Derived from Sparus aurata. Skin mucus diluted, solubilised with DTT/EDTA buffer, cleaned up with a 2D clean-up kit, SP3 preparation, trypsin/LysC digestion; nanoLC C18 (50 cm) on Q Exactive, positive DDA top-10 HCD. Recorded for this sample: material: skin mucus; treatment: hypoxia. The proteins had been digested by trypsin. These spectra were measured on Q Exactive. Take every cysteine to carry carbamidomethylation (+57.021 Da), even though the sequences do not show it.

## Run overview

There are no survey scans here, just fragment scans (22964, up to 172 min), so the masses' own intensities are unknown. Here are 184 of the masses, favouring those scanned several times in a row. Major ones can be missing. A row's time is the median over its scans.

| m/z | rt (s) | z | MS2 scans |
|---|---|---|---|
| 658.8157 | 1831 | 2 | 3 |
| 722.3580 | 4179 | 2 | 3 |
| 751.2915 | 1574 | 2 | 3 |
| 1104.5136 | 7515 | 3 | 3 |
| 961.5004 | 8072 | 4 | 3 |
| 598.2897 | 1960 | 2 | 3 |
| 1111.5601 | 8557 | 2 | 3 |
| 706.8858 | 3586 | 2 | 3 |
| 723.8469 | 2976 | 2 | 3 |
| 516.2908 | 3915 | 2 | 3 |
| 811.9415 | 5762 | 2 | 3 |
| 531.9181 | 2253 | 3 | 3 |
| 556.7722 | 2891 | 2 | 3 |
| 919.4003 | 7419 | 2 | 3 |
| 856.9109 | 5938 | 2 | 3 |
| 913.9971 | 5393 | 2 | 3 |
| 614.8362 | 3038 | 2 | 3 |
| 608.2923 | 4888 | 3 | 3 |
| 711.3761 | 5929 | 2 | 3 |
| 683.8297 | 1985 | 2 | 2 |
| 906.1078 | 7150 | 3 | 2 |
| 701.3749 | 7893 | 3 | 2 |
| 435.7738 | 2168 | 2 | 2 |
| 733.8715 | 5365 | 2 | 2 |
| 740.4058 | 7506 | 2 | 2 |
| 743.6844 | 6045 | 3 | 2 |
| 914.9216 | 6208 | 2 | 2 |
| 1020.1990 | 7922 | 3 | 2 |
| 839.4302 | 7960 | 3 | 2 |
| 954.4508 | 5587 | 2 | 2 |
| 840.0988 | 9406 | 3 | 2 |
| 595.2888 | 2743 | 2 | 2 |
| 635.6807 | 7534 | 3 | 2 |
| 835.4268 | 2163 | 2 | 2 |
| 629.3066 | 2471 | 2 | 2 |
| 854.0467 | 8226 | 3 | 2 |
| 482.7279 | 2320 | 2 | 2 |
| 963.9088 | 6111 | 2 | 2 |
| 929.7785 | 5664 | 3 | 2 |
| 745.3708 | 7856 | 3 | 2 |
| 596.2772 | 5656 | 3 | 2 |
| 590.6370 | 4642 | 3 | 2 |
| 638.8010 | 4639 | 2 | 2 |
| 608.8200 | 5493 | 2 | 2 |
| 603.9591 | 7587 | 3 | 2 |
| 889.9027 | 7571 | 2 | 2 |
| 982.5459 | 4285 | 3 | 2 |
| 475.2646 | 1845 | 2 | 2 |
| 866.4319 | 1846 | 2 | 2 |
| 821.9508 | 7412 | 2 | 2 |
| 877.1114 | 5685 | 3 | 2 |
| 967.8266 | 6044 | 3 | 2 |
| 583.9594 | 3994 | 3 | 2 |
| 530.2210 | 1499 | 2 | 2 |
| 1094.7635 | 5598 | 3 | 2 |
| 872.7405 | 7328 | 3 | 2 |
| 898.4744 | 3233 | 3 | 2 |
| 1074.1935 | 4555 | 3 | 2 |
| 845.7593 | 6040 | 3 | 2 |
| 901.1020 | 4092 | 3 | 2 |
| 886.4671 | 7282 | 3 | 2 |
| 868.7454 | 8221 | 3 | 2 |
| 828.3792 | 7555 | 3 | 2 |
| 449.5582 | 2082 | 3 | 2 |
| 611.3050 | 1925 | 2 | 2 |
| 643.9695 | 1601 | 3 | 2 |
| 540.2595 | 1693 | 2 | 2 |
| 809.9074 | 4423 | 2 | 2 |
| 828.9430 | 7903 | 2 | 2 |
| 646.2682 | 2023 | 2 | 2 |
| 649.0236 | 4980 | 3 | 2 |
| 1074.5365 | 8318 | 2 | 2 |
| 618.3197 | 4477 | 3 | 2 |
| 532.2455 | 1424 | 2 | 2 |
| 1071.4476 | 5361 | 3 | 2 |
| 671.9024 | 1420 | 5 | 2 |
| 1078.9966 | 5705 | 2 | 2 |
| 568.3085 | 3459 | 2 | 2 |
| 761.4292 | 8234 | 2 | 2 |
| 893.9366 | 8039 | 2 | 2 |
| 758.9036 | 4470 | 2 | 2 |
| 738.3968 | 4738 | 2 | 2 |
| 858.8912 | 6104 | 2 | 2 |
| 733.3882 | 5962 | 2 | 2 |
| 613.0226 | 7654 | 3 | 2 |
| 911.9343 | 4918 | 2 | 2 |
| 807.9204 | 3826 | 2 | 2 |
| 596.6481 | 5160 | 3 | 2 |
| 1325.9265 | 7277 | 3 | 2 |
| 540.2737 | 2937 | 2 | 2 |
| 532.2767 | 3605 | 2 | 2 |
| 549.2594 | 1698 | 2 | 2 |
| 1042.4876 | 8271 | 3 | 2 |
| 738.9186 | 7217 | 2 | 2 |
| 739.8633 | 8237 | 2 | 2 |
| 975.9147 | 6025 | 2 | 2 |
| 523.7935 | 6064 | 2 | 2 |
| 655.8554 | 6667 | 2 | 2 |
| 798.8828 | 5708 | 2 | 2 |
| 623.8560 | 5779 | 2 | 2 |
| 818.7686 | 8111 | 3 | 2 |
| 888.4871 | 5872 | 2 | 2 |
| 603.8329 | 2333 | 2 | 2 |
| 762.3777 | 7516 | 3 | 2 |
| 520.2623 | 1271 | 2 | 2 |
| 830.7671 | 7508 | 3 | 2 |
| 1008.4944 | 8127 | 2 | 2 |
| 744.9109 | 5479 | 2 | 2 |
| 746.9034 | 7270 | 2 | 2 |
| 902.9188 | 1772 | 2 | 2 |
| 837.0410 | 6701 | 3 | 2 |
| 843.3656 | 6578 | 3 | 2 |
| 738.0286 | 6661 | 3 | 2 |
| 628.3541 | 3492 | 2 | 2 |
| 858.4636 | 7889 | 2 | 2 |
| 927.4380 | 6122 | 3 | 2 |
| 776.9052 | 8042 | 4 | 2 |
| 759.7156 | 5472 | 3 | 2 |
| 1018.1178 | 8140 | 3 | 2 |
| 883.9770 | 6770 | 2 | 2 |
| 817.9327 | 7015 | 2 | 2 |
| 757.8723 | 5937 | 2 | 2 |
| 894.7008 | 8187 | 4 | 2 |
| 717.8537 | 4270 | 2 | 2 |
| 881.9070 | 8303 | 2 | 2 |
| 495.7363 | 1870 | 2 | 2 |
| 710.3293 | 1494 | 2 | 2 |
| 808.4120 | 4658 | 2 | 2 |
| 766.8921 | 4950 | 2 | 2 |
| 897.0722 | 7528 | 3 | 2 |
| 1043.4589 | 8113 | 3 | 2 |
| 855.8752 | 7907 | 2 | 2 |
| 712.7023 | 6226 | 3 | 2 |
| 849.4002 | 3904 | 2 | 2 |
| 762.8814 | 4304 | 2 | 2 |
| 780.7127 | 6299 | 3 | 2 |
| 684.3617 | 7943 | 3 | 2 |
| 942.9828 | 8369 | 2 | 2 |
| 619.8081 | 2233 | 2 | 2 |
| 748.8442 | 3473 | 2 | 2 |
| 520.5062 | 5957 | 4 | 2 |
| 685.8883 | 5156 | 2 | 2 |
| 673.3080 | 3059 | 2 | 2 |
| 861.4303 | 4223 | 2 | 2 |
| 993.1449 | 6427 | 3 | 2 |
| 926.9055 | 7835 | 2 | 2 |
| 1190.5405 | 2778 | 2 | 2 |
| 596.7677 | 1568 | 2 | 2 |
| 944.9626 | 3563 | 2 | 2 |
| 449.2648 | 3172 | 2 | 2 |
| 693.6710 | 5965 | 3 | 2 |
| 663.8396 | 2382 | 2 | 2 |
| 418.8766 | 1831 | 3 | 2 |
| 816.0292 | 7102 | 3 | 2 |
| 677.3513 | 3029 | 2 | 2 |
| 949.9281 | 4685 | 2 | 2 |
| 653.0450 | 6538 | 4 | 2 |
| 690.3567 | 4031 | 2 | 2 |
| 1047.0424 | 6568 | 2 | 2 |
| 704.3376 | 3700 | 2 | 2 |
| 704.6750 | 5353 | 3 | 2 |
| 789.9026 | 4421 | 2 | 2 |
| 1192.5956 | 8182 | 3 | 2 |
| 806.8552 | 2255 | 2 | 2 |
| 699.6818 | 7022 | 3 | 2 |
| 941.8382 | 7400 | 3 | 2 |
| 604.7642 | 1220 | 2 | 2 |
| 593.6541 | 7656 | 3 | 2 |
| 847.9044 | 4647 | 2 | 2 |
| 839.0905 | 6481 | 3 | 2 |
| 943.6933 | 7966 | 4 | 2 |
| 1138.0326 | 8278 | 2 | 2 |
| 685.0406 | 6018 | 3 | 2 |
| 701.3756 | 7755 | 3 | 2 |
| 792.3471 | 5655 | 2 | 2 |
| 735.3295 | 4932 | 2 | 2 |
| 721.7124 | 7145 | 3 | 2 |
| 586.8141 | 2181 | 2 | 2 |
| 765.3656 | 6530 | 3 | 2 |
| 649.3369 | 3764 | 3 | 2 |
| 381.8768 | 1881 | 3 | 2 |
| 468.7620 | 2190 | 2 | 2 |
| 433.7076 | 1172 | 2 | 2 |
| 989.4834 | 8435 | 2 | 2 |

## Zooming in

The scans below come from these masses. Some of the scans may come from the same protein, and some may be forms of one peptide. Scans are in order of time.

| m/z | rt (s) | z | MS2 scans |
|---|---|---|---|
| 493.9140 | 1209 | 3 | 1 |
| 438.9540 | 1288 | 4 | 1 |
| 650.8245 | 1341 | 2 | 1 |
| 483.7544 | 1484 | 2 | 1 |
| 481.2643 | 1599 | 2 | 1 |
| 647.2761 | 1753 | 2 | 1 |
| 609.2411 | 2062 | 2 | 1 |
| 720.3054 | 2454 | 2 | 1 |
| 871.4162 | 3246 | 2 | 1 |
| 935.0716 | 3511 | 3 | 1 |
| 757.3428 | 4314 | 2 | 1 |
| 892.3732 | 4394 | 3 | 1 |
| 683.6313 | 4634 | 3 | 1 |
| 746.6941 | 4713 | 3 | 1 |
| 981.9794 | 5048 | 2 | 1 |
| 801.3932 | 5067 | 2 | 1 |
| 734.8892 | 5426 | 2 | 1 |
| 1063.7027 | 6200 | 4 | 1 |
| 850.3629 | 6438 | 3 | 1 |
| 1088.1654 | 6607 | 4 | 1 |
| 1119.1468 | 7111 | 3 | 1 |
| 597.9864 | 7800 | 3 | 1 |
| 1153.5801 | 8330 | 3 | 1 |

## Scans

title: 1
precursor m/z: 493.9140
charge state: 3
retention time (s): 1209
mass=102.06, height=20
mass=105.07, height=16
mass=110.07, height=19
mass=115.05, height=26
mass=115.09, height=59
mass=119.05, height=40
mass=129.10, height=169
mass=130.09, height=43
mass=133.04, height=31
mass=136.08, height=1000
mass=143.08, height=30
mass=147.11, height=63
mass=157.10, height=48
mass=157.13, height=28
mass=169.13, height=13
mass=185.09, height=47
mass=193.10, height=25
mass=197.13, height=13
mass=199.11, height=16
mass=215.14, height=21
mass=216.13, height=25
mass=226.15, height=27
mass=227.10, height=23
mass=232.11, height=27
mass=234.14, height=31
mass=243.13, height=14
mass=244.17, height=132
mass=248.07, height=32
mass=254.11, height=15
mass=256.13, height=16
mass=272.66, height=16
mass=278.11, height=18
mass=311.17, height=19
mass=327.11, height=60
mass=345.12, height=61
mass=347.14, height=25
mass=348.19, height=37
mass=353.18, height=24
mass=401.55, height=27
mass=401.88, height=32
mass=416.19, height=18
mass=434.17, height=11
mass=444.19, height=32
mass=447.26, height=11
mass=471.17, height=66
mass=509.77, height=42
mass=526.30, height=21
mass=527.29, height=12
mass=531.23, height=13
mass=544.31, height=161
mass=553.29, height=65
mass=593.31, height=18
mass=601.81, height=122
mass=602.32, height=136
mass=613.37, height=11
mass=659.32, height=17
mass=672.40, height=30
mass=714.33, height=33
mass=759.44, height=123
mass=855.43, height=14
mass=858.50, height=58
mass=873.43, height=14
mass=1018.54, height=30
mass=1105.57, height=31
Suggested sequence: GGYPSCVSKPVNSK
ID confidence: 0.99
What each peak is:
115.05 b2
129.10 y1-18
130.09 y1-17
133.04 C(cam) immonium
136.08 Y immonium
147.11 y1
157.10 int. PS-28
169.13 int. PV-28
185.09 int. PS
197.13 int. PV
216.13 y2-18
226.15 int. KP
234.14 y2
248.07 int. SC
272.66 y5^2+
278.11 b3
311.17 int. PVN
327.11 int. PSC-18
345.12 int. PSC
347.14 int. SCV
348.19 y3
401.55 y11^3+
401.88 y11^3+ isotope
434.17 int. SCVS
444.19 b5-18
447.26 y4
509.77 y9^2+
526.30 y5-18
527.29 y5-17
531.23 int. PSCVS
544.31 y5
553.29 y10^2+
593.31 y11-17^2+
601.81 y11^2+
602.32 y11^2+ isotope
659.32 int. PSCVSK
672.40 y6
759.44 y7
858.50 y8
1018.54 y9
1105.57 y10

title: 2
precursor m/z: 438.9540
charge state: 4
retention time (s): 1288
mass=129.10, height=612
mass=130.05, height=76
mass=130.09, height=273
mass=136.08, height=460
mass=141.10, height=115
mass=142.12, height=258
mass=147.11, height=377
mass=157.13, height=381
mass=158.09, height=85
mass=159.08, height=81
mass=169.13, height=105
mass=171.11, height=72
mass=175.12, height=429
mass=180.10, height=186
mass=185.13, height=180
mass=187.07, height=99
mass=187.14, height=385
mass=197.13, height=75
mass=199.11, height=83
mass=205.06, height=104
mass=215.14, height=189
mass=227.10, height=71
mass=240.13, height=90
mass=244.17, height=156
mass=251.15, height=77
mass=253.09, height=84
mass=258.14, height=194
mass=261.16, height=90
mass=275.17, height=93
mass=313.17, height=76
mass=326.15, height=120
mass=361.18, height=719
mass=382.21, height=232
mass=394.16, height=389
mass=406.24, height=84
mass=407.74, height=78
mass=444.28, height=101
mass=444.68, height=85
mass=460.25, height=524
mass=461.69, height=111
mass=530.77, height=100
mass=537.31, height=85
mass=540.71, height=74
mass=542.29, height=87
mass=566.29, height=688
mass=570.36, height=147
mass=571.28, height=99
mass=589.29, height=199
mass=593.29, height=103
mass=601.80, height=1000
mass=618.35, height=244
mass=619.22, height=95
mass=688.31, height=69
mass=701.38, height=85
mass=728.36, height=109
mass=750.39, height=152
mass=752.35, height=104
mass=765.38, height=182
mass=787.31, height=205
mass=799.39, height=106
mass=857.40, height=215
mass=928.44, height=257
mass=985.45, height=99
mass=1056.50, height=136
Suggested sequence: ITPAHDHNDYEVGER
ID confidence: 0.90
What each peak is:
136.08 Y immonium
158.09 y1-17
175.12 y1
187.14 a2
197.13 b2-18
215.14 b2
361.18 y3
460.25 y4
571.28 y5-18
589.29 y5
752.35 y6

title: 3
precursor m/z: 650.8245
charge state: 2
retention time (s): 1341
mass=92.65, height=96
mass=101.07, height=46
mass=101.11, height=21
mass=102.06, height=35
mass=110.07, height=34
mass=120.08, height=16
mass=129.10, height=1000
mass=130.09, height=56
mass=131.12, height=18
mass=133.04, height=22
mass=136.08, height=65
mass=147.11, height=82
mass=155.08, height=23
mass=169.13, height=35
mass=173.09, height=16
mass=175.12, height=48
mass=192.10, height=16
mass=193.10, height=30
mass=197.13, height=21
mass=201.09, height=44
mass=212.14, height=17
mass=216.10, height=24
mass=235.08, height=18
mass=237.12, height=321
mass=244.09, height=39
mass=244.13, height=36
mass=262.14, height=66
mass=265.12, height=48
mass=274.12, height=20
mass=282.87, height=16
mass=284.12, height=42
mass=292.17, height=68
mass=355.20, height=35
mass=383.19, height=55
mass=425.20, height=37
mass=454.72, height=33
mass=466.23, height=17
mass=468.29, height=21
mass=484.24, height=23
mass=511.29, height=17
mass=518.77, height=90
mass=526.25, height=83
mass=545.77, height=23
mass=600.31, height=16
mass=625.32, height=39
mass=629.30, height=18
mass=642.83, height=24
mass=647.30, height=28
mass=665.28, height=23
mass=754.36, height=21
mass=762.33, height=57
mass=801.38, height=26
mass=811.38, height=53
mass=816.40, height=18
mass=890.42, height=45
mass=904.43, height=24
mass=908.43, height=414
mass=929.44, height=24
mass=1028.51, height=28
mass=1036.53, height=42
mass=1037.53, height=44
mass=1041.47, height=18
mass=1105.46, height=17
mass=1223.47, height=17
Suggested sequence: TYKPGEVTYDK
ID confidence: 0.99
What each peak is:
101.11 K immonium
102.06 E immonium
129.10 y1-18
130.09 y1-17
136.08 Y immonium
147.11 y1
155.08 int. PG
237.12 a2
244.13 y2-18
262.14 y2
265.12 b2
284.12 int. PGE
292.17 int. YK
383.19 int. PGEV
425.20 y3
454.72 y8^2+
484.24 int. PGEVT
518.77 y9^2+
526.25 y4
625.32 y5
647.30 int. PGEVTY
754.36 y6
811.38 y7
890.42 y8-18
908.43 y8
1036.53 y9
1037.53 y9 isotope
Likely interfering peptide: LCVQNSPQEAR, 2+, precursor 651.32. Ions: y1 175.12, b2 274.12, y5 600.31, y7 801.38, y8 929.44, y9 1028.51

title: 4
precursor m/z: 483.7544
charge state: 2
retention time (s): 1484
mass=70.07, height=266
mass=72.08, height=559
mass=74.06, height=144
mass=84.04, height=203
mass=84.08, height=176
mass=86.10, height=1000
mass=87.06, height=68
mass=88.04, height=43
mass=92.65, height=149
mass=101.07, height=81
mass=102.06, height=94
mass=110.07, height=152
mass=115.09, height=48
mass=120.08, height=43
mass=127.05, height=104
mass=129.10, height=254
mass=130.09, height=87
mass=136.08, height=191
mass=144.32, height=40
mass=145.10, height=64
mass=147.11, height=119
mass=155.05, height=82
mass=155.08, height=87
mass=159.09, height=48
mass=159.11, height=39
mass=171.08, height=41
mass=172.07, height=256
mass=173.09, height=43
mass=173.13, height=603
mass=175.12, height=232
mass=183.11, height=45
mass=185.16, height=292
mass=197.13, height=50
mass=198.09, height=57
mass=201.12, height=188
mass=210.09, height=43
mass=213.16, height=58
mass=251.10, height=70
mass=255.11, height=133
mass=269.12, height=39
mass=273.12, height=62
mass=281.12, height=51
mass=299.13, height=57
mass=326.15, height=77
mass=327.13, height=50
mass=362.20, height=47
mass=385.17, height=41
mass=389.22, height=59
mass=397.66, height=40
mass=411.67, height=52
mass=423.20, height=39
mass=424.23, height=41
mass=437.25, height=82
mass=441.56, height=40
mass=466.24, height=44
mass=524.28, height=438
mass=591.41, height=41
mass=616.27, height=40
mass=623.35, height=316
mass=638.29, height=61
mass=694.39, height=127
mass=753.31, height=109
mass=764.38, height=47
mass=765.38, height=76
Suggested sequence: GNTAVSYVR
ID confidence: 0.99
What each peak is:
72.08 V immonium
74.06 T immonium
87.06 N immonium
136.08 Y immonium
155.05 b2-17
172.07 b2
175.12 y1
255.11 b3-18
273.12 b3
326.15 b4-18
327.13 b4-17
389.22 y7-18^2+
437.25 y3
524.28 y4
623.35 y5
694.39 y6

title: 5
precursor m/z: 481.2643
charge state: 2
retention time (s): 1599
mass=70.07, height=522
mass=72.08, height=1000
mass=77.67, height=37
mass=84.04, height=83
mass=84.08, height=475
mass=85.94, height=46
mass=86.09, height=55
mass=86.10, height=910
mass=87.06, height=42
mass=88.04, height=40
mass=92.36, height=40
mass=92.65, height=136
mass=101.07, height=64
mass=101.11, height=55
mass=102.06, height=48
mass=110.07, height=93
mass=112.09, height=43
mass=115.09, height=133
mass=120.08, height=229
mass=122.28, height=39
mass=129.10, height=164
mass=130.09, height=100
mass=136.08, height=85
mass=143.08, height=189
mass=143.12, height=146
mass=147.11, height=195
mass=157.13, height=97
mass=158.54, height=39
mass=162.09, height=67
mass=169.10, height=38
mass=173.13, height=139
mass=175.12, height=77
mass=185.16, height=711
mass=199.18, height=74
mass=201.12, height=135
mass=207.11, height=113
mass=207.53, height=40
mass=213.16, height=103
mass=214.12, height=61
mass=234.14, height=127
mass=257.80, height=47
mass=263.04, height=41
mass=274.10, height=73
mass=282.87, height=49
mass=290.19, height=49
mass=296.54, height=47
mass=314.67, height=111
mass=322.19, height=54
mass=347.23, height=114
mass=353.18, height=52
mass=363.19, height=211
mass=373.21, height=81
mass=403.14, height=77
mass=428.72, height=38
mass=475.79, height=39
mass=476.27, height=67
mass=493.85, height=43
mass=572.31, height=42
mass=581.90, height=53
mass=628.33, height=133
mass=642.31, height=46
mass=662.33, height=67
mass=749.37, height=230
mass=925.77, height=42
Suggested sequence: VLSGEELSK
ID confidence: 0.99
What each peak is:
72.08 V immonium
84.04 E-18 immonium
84.08 K-17 immonium
86.10 L/I immonium
101.11 K immonium
102.06 E immonium
129.10 y1-18
130.09 y1-17
147.11 y1
173.13 int. LS-28
185.16 a2
201.12 int. LS
213.16 b2
234.14 y2
274.10 int. SGE
347.23 y3
403.14 int. SGEE
476.27 y4
662.33 y6
749.37 y7

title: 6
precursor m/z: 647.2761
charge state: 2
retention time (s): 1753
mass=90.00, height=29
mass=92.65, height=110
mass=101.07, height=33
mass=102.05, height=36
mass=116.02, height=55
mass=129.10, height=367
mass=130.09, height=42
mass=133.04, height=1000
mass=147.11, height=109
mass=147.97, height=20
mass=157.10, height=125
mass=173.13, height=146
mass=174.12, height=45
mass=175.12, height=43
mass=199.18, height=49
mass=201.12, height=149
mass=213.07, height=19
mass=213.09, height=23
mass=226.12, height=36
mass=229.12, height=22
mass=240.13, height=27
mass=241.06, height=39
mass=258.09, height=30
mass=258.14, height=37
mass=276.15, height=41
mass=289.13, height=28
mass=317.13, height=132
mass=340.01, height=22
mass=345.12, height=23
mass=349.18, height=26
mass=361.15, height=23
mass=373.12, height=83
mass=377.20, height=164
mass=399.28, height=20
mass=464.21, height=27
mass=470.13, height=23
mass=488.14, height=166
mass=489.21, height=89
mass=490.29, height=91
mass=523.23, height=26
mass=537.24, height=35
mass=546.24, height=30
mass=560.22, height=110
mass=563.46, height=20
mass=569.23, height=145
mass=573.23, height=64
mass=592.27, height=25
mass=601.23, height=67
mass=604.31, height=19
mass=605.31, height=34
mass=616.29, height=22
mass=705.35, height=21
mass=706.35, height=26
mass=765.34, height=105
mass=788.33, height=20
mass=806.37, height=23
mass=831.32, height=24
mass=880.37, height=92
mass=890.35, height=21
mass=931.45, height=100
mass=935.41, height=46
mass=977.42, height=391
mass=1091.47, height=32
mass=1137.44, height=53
Suggested sequence: GVCPDCDITEK
ID confidence: 0.99
What each peak is:
102.05 E immonium
129.10 a2
130.09 y1-17
133.04 C(cam) immonium
147.11 y1
157.10 b2
201.12 int. DI-28
213.09 int. PD
229.12 int. DI
258.09 int. CP
258.14 y2-18
276.15 y2
289.13 a3
317.13 b3
373.12 int. CPD
377.20 y3
488.14 int. PDCD
489.21 y8^2+
490.29 y4
560.22 y9-18^2+
569.23 y9^2+
601.23 int. PDCDI
605.31 y5
765.34 y6
880.37 y7
977.42 y8
1137.44 y9

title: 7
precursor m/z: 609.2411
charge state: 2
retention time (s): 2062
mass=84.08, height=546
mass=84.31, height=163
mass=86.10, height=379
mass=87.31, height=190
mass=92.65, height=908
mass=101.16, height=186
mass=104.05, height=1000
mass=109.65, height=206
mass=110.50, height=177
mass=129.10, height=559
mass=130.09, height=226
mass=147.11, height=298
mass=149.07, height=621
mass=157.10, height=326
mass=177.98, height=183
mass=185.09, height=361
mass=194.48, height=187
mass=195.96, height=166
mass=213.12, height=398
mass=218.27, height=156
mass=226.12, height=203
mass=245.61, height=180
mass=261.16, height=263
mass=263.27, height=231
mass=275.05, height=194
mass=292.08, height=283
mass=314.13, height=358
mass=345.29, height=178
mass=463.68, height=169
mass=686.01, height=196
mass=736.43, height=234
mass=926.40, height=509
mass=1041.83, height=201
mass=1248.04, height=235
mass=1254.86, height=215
Suggested sequence: MCGLCGDYNK
ID confidence: 0.90
What each peak is:
84.08 K-17 immonium
86.10 L/I immonium
104.05 M immonium
129.10 y1-18
130.09 y1-17
147.11 y1
261.16 y2
292.08 b2
926.40 y8

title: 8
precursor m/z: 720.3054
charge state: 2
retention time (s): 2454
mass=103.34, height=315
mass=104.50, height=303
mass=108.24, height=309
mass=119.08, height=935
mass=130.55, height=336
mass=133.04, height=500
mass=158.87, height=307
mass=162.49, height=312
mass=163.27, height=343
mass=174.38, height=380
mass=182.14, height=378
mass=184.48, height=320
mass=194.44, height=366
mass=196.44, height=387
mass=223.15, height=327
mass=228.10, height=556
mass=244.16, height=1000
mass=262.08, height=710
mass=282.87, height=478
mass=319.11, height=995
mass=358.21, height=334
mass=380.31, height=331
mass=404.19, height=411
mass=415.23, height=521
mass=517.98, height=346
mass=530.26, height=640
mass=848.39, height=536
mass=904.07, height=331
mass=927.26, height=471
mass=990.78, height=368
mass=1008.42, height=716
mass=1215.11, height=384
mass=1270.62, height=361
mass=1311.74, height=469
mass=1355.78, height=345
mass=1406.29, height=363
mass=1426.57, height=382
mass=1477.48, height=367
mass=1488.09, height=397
Suggested sequence: TCGLCGNFN[Deamidated]GNPK
ID confidence: 0.98
What each peak is:
133.04 C(cam) immonium
244.16 y2
262.08 b2
319.11 b3
358.21 y3
415.23 y4
530.26 y5
848.39 y8
1008.42 y9

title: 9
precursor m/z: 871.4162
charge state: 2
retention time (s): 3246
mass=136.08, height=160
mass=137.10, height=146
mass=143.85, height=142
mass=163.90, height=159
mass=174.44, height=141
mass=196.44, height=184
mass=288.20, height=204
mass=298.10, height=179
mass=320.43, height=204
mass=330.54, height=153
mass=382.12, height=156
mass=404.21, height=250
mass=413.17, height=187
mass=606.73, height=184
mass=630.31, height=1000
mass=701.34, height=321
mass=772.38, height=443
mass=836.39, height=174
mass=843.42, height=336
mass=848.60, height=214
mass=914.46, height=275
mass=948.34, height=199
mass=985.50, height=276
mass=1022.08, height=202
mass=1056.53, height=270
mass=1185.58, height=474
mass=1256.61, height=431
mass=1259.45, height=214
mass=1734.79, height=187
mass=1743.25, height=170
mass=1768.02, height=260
Suggested sequence: EGEAVAEAAAAAAPEGEAK
ID confidence: 0.99
What each peak is:
298.10 b3-18
404.21 y4
413.17 int. PEGE
630.31 y6
701.34 y7
772.38 y8
843.42 y9
914.46 y10
985.50 y11
1056.53 y12
1185.58 y13
1256.61 y14

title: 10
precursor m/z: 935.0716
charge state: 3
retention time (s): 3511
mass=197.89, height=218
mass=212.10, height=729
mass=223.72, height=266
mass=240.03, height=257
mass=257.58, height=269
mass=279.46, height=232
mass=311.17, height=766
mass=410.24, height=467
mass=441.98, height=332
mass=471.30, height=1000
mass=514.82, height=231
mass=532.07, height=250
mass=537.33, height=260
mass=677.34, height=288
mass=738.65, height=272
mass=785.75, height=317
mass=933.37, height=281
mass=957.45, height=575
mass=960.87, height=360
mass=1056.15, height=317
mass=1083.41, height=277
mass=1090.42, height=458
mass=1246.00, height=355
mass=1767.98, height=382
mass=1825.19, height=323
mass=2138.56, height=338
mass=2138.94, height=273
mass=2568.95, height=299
Suggested sequence: VTIPNVVCGDGCEGNNCPNCDPARK
ID confidence: 0.60
What each peak is:
311.17 int. PNV
410.24 int. PNVV
471.30 y4
957.45 y8
960.87 y17^2+
1090.42 y19^2+

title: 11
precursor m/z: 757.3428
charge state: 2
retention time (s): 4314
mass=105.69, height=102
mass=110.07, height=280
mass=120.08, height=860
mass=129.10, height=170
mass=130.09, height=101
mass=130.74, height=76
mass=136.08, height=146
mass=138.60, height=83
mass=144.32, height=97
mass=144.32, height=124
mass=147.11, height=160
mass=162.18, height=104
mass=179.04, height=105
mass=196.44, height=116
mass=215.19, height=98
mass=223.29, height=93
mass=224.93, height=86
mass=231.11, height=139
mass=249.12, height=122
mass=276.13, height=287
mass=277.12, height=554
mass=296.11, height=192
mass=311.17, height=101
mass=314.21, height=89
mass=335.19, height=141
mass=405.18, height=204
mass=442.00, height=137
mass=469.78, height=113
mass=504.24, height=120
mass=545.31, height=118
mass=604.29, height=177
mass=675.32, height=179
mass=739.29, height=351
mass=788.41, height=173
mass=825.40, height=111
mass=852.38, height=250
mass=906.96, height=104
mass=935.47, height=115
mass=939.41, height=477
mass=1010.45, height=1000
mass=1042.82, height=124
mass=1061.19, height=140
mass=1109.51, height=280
Suggested sequence: GAFEVASLCDETSK
ID confidence: 0.99
What each peak is:
120.08 F immonium
129.10 y1-18
130.09 y1-17
147.11 y1
249.12 int. FE-28
276.13 b3
277.12 int. FE
335.19 y3
405.18 b4
504.24 b5
739.29 y6
852.38 y7
939.41 y8
1010.45 y9
1109.51 y10
Likely interfering peptide: CYEQFLAPTCAR, 2+, precursor 758.34. Ions: y5 604.29, y6 675.32, y7 788.41, y8 935.47

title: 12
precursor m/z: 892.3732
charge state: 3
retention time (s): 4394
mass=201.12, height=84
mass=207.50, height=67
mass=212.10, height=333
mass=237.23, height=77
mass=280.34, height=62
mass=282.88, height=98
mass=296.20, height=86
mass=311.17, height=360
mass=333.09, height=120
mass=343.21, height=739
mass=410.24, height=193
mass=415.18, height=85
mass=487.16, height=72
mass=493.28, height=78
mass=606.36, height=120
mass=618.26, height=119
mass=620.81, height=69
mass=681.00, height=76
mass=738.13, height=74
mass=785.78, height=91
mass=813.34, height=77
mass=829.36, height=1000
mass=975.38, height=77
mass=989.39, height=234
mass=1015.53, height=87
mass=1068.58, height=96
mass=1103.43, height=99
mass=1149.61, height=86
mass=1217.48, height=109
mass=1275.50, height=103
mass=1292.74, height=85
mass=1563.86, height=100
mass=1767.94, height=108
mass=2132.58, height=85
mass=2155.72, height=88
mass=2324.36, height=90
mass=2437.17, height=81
Suggested sequence: VTIPNVVCGDGCEGNNCPNCDPAR
ID confidence: 0.90
What each peak is:
201.12 b2
212.10 int. PN
296.20 b3-18
311.17 int. PNV
333.09 int. CGD
343.21 y3
410.24 int. PNVV
415.18 y7^2+
487.16 int. PNCD
606.36 b6-18
618.26 y5
829.36 y7
989.39 y8
1103.43 y9
1217.48 y10

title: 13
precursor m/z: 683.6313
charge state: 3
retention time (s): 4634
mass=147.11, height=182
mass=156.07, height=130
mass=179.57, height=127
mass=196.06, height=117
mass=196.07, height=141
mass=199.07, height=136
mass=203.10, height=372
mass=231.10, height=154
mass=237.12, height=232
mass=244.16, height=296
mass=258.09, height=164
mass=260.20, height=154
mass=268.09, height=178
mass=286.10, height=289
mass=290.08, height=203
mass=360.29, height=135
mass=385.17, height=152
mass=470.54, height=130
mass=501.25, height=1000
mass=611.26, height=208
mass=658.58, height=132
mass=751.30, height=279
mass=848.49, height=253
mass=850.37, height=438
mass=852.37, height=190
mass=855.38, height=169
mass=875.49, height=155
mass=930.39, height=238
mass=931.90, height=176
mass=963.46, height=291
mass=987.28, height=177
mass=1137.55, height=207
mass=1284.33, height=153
Suggested sequence: FPHDNPFTYDGAADPCPK
ID confidence: 0.90
What each peak is:
147.11 y1
244.16 y2
501.25 y4
611.26 b5
855.38 b7
930.39 y9

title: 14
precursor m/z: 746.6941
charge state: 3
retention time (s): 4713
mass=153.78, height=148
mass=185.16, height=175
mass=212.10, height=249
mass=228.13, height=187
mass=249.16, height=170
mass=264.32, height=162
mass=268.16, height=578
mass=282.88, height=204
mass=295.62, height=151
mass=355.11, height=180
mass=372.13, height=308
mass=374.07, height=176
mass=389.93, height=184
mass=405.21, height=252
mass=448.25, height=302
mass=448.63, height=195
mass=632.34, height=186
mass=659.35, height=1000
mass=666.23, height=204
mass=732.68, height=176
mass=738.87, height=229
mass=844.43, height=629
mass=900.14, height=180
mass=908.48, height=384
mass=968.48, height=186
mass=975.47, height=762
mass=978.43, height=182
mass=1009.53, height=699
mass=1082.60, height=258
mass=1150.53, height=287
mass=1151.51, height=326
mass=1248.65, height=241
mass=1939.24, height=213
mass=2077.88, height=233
Suggested sequence: ATLYGKPDSCGIMNAPNGPFK
ID confidence: 0.90
What each peak is:
268.16 b3-18
448.25 y4
659.35 y6
844.43 y8
975.47 y9
1150.53 b11

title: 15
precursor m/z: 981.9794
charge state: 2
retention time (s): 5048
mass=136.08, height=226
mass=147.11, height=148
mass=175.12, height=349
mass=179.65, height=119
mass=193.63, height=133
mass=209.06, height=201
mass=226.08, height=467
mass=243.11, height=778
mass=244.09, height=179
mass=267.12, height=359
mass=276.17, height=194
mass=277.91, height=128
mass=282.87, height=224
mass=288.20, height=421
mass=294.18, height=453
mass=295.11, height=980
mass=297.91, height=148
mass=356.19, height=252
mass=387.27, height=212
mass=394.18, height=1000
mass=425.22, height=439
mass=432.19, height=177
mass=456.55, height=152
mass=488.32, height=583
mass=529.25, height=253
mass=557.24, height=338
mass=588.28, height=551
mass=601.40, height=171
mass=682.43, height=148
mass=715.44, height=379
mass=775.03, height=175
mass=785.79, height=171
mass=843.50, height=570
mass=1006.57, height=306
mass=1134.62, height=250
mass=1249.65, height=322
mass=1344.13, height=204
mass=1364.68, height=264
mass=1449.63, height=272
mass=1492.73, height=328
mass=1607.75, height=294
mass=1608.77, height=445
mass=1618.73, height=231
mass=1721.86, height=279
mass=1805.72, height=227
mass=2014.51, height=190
Suggested sequence: NQLDQDDQYQNITVLR
ID confidence: 0.99
What each peak is:
136.08 Y immonium
175.12 y1
226.08 b2-17
243.11 b2
244.09 int. DQ
288.20 y2
356.19 b3
387.27 y3
488.32 y4
601.40 y5
715.44 y6
843.50 y7
1006.57 y8
1134.62 y9
1249.65 y10
1364.68 y11
1492.73 y12
1607.75 y13
1608.77 y13 isotope

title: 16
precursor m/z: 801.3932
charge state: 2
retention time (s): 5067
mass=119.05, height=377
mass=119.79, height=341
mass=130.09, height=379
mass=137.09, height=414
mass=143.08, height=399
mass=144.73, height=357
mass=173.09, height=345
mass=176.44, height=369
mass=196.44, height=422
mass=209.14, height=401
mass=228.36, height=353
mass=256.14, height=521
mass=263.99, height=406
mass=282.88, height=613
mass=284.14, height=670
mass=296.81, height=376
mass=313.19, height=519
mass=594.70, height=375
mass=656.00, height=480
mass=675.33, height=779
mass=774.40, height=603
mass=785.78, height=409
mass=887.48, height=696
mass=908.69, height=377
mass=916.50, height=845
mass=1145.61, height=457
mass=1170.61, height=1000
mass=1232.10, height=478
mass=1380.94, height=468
Suggested sequence: EASGSPWIVEGDGGLK
ID confidence: 0.90
What each peak is:
130.09 y1-17
173.09 a2
675.33 y7
774.40 y8
887.48 y9
1170.61 y11

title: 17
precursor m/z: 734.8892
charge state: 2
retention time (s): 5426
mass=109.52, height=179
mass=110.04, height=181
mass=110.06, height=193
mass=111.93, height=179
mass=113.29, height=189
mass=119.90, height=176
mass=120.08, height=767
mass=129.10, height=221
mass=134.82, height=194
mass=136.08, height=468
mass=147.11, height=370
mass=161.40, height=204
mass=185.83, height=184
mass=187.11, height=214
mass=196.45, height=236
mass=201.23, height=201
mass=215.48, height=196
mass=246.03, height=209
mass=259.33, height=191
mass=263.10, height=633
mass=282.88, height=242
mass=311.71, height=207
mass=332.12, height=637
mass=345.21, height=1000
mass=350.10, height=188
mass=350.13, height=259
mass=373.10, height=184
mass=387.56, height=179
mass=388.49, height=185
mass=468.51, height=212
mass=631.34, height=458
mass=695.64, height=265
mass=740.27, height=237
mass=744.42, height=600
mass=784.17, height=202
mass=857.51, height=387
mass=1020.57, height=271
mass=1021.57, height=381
Suggested sequence: FDSVYLLASQPTK
ID confidence: 0.99
What each peak is:
120.08 F immonium
129.10 y1-18
136.08 Y immonium
147.11 y1
187.11 int. SV
263.10 b2
332.12 b3-18
345.21 y3
350.13 b3
631.34 y6
744.42 y7
857.51 y8
1020.57 y9

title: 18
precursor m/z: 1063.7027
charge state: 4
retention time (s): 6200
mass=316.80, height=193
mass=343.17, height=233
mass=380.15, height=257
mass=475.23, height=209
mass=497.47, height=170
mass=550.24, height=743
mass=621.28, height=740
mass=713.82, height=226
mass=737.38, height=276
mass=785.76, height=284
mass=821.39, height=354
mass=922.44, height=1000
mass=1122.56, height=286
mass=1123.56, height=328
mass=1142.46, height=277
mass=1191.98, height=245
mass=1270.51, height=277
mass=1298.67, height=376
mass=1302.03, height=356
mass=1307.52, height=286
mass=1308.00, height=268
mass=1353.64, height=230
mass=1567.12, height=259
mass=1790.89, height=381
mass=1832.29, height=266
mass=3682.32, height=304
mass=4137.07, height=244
Suggested sequence: RADFCPMECPANSHYTLCATSCPATCASLTSLATCNR
ID confidence: 0.60
What each peak is:
343.17 b3
550.24 y4
621.28 y5
821.39 y7
922.44 y8
1122.56 y10
1123.56 y10 isotope
1191.98 b20^2+
1353.64 y12

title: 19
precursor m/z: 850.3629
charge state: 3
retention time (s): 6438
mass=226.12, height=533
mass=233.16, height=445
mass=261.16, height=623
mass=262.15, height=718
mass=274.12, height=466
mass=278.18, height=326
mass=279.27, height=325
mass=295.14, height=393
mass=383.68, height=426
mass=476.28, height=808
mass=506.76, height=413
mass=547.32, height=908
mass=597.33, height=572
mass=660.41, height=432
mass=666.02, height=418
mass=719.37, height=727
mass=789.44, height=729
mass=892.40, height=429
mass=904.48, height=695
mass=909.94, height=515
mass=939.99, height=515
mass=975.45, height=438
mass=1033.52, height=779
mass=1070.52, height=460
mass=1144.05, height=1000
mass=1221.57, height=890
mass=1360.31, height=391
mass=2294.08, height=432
Suggested sequence: ICPQGYTCCTSGMEDELATLSR
ID confidence: 0.90
What each peak is:
226.12 int. PQ
262.15 y2
274.12 b2
476.28 y4
547.32 y5
660.41 y6
789.44 y7
904.48 y8
1033.52 y9
1221.57 y11

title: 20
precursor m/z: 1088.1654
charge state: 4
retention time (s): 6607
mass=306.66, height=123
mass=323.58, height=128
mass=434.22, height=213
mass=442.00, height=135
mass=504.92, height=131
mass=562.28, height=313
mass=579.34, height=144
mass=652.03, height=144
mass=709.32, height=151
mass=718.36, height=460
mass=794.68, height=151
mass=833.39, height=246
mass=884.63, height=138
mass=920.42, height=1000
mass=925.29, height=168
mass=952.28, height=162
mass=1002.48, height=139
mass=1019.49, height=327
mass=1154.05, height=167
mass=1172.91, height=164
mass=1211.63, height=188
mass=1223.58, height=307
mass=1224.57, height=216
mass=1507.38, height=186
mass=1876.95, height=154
Suggested sequence: TCDGTCASFSYPSTCSESCFEGCQCDAGFVSDGVQCVR selected as M+1
ID confidence: 0.60
What each peak is:
434.22 y3
562.28 y4
718.36 y6
833.39 y7
920.42 y8
1002.48 y9-17
1019.49 y9
1223.58 y11

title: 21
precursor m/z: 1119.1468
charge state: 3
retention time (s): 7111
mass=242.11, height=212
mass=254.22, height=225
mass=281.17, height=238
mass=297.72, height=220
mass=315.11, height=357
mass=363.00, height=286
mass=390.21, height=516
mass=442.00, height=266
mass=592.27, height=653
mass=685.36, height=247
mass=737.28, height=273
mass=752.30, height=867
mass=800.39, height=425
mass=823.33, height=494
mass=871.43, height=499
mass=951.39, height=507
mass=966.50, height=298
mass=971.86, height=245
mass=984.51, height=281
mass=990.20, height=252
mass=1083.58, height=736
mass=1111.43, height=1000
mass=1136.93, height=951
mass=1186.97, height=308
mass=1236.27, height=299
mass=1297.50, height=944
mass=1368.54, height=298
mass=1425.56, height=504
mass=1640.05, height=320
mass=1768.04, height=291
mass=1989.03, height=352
Suggested sequence: LGESWQVALVPGCSSACQGAWCQACSDSQR
ID confidence: 0.90
What each peak is:
315.11 int. PGC
390.21 y3
592.27 y5
752.30 y6
800.39 b7
823.33 y7
871.43 b8
951.39 y8
966.50 b9-18
984.51 b9
1083.58 b10
1111.43 y9
1136.93 y20^2+
1297.50 y10
1368.54 y11
1425.56 y12

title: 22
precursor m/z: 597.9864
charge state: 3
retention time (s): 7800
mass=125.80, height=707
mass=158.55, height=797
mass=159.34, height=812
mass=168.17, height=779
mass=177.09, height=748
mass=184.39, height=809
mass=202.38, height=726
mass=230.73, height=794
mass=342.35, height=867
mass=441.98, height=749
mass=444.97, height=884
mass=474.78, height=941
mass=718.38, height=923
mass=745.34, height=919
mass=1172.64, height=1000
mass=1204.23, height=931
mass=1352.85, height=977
Suggested sequence: no peptide assigned

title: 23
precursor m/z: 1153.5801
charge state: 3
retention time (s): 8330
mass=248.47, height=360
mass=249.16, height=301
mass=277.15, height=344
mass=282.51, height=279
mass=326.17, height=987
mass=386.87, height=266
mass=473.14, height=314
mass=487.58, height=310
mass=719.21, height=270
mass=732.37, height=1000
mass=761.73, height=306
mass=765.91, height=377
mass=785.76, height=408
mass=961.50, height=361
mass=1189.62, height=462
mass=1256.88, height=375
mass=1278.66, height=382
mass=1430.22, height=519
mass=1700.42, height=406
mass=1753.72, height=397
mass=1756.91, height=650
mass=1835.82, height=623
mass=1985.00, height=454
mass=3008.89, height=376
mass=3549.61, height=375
Suggested sequence: YLPEVMGDGLASQINNPEVEIDITKPDMTIR
ID confidence: 0.60
What each peak is:
249.16 a2
277.15 b2
326.17 int. PEV
732.37 y6
765.91 y13^2+
961.50 y8
1189.62 y10
1756.91 y15
1985.00 y17

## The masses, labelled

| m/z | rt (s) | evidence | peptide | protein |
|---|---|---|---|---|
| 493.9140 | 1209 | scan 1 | GGYPSCVSKPVNSK | FCGBP |
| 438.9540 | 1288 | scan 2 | ITPAHDHNDYEVGER | VARS1 |
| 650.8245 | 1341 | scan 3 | TYKPGEVTYDK | FCGBP |
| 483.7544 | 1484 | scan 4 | GNTAVSYVR | FCGBP |
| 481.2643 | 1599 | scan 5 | VLSGEELSK | EIF4G1 |
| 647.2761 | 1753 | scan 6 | GVCPDCDITEK | FCGBP |
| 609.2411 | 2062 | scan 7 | MCGLCGDYNK | FCGBP |
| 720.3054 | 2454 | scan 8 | TCGLCGNFN[Deamidated]GNPK | FCGBP |
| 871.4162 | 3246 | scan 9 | EGEAVAEAAAAAAPEGEAK | marcksl1a |
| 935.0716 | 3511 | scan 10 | VTIPNVVCGDGCEGNNCPNCDPARK (uncertain) | FCGBP, if the peptide is right |
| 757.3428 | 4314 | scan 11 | GAFEVASLCDETSK | FCGBP |
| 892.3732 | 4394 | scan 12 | VTIPNVVCGDGCEGNNCPNCDPAR | FCGBP |
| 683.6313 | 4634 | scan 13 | FPHDNPFTYDGAADPCPK | Saxitoxin and tetrodotoxin-binding protein 1-like (A0A671UWA6) |
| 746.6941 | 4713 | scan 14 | ATLYGKPDSCGIMNAPNGPFK | FCGBP |
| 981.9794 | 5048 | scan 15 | NQLDQDDQYQNITVLR | XRCC5 |
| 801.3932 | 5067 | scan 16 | EASGSPWIVEGDGGLK | ITPK1 |
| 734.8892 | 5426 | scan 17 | FDSVYLLASQPTK | FCGBP |
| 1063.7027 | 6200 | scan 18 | RADFCPMECPANSHYTLCATSCPATCASLTSLATCNR (uncertain) | FCGBP, if the peptide is right |
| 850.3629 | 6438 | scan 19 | ICPQGYTCCTSGMEDELATLSR | GPC1 |
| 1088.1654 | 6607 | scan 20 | TCDGTCASFSYPSTCSESCFEGCQCDAGFVSDGVQCVR selected as M+1 (uncertain) | FCGBP, if the peptide is right |
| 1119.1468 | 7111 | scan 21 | LGESWQVALVPGCSSACQGAWCQACSDSQR | FCGBP |
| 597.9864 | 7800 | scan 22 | no label | - |
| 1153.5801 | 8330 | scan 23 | YLPEVMGDGLASQINNPEVEIDITKPDMTIR (uncertain) | GPC1, if the peptide is right |

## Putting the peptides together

- Scans 1, 3, 4, 6, 7, 8, 11, 12, 14, 17 and 21: 11 peptides of Fc gamma binding protein (FCGBP, A0A671TVG4). These scans cover residues 228-240, 410-423, 562-574, 990-1000, 1367-1390, 1532-1542, 1661-1669, 2166-2195, 2525-2534, 2582-2602 and 2798-2811 of its 2948 residues. Scans 10, 18 and 20 may belong here too.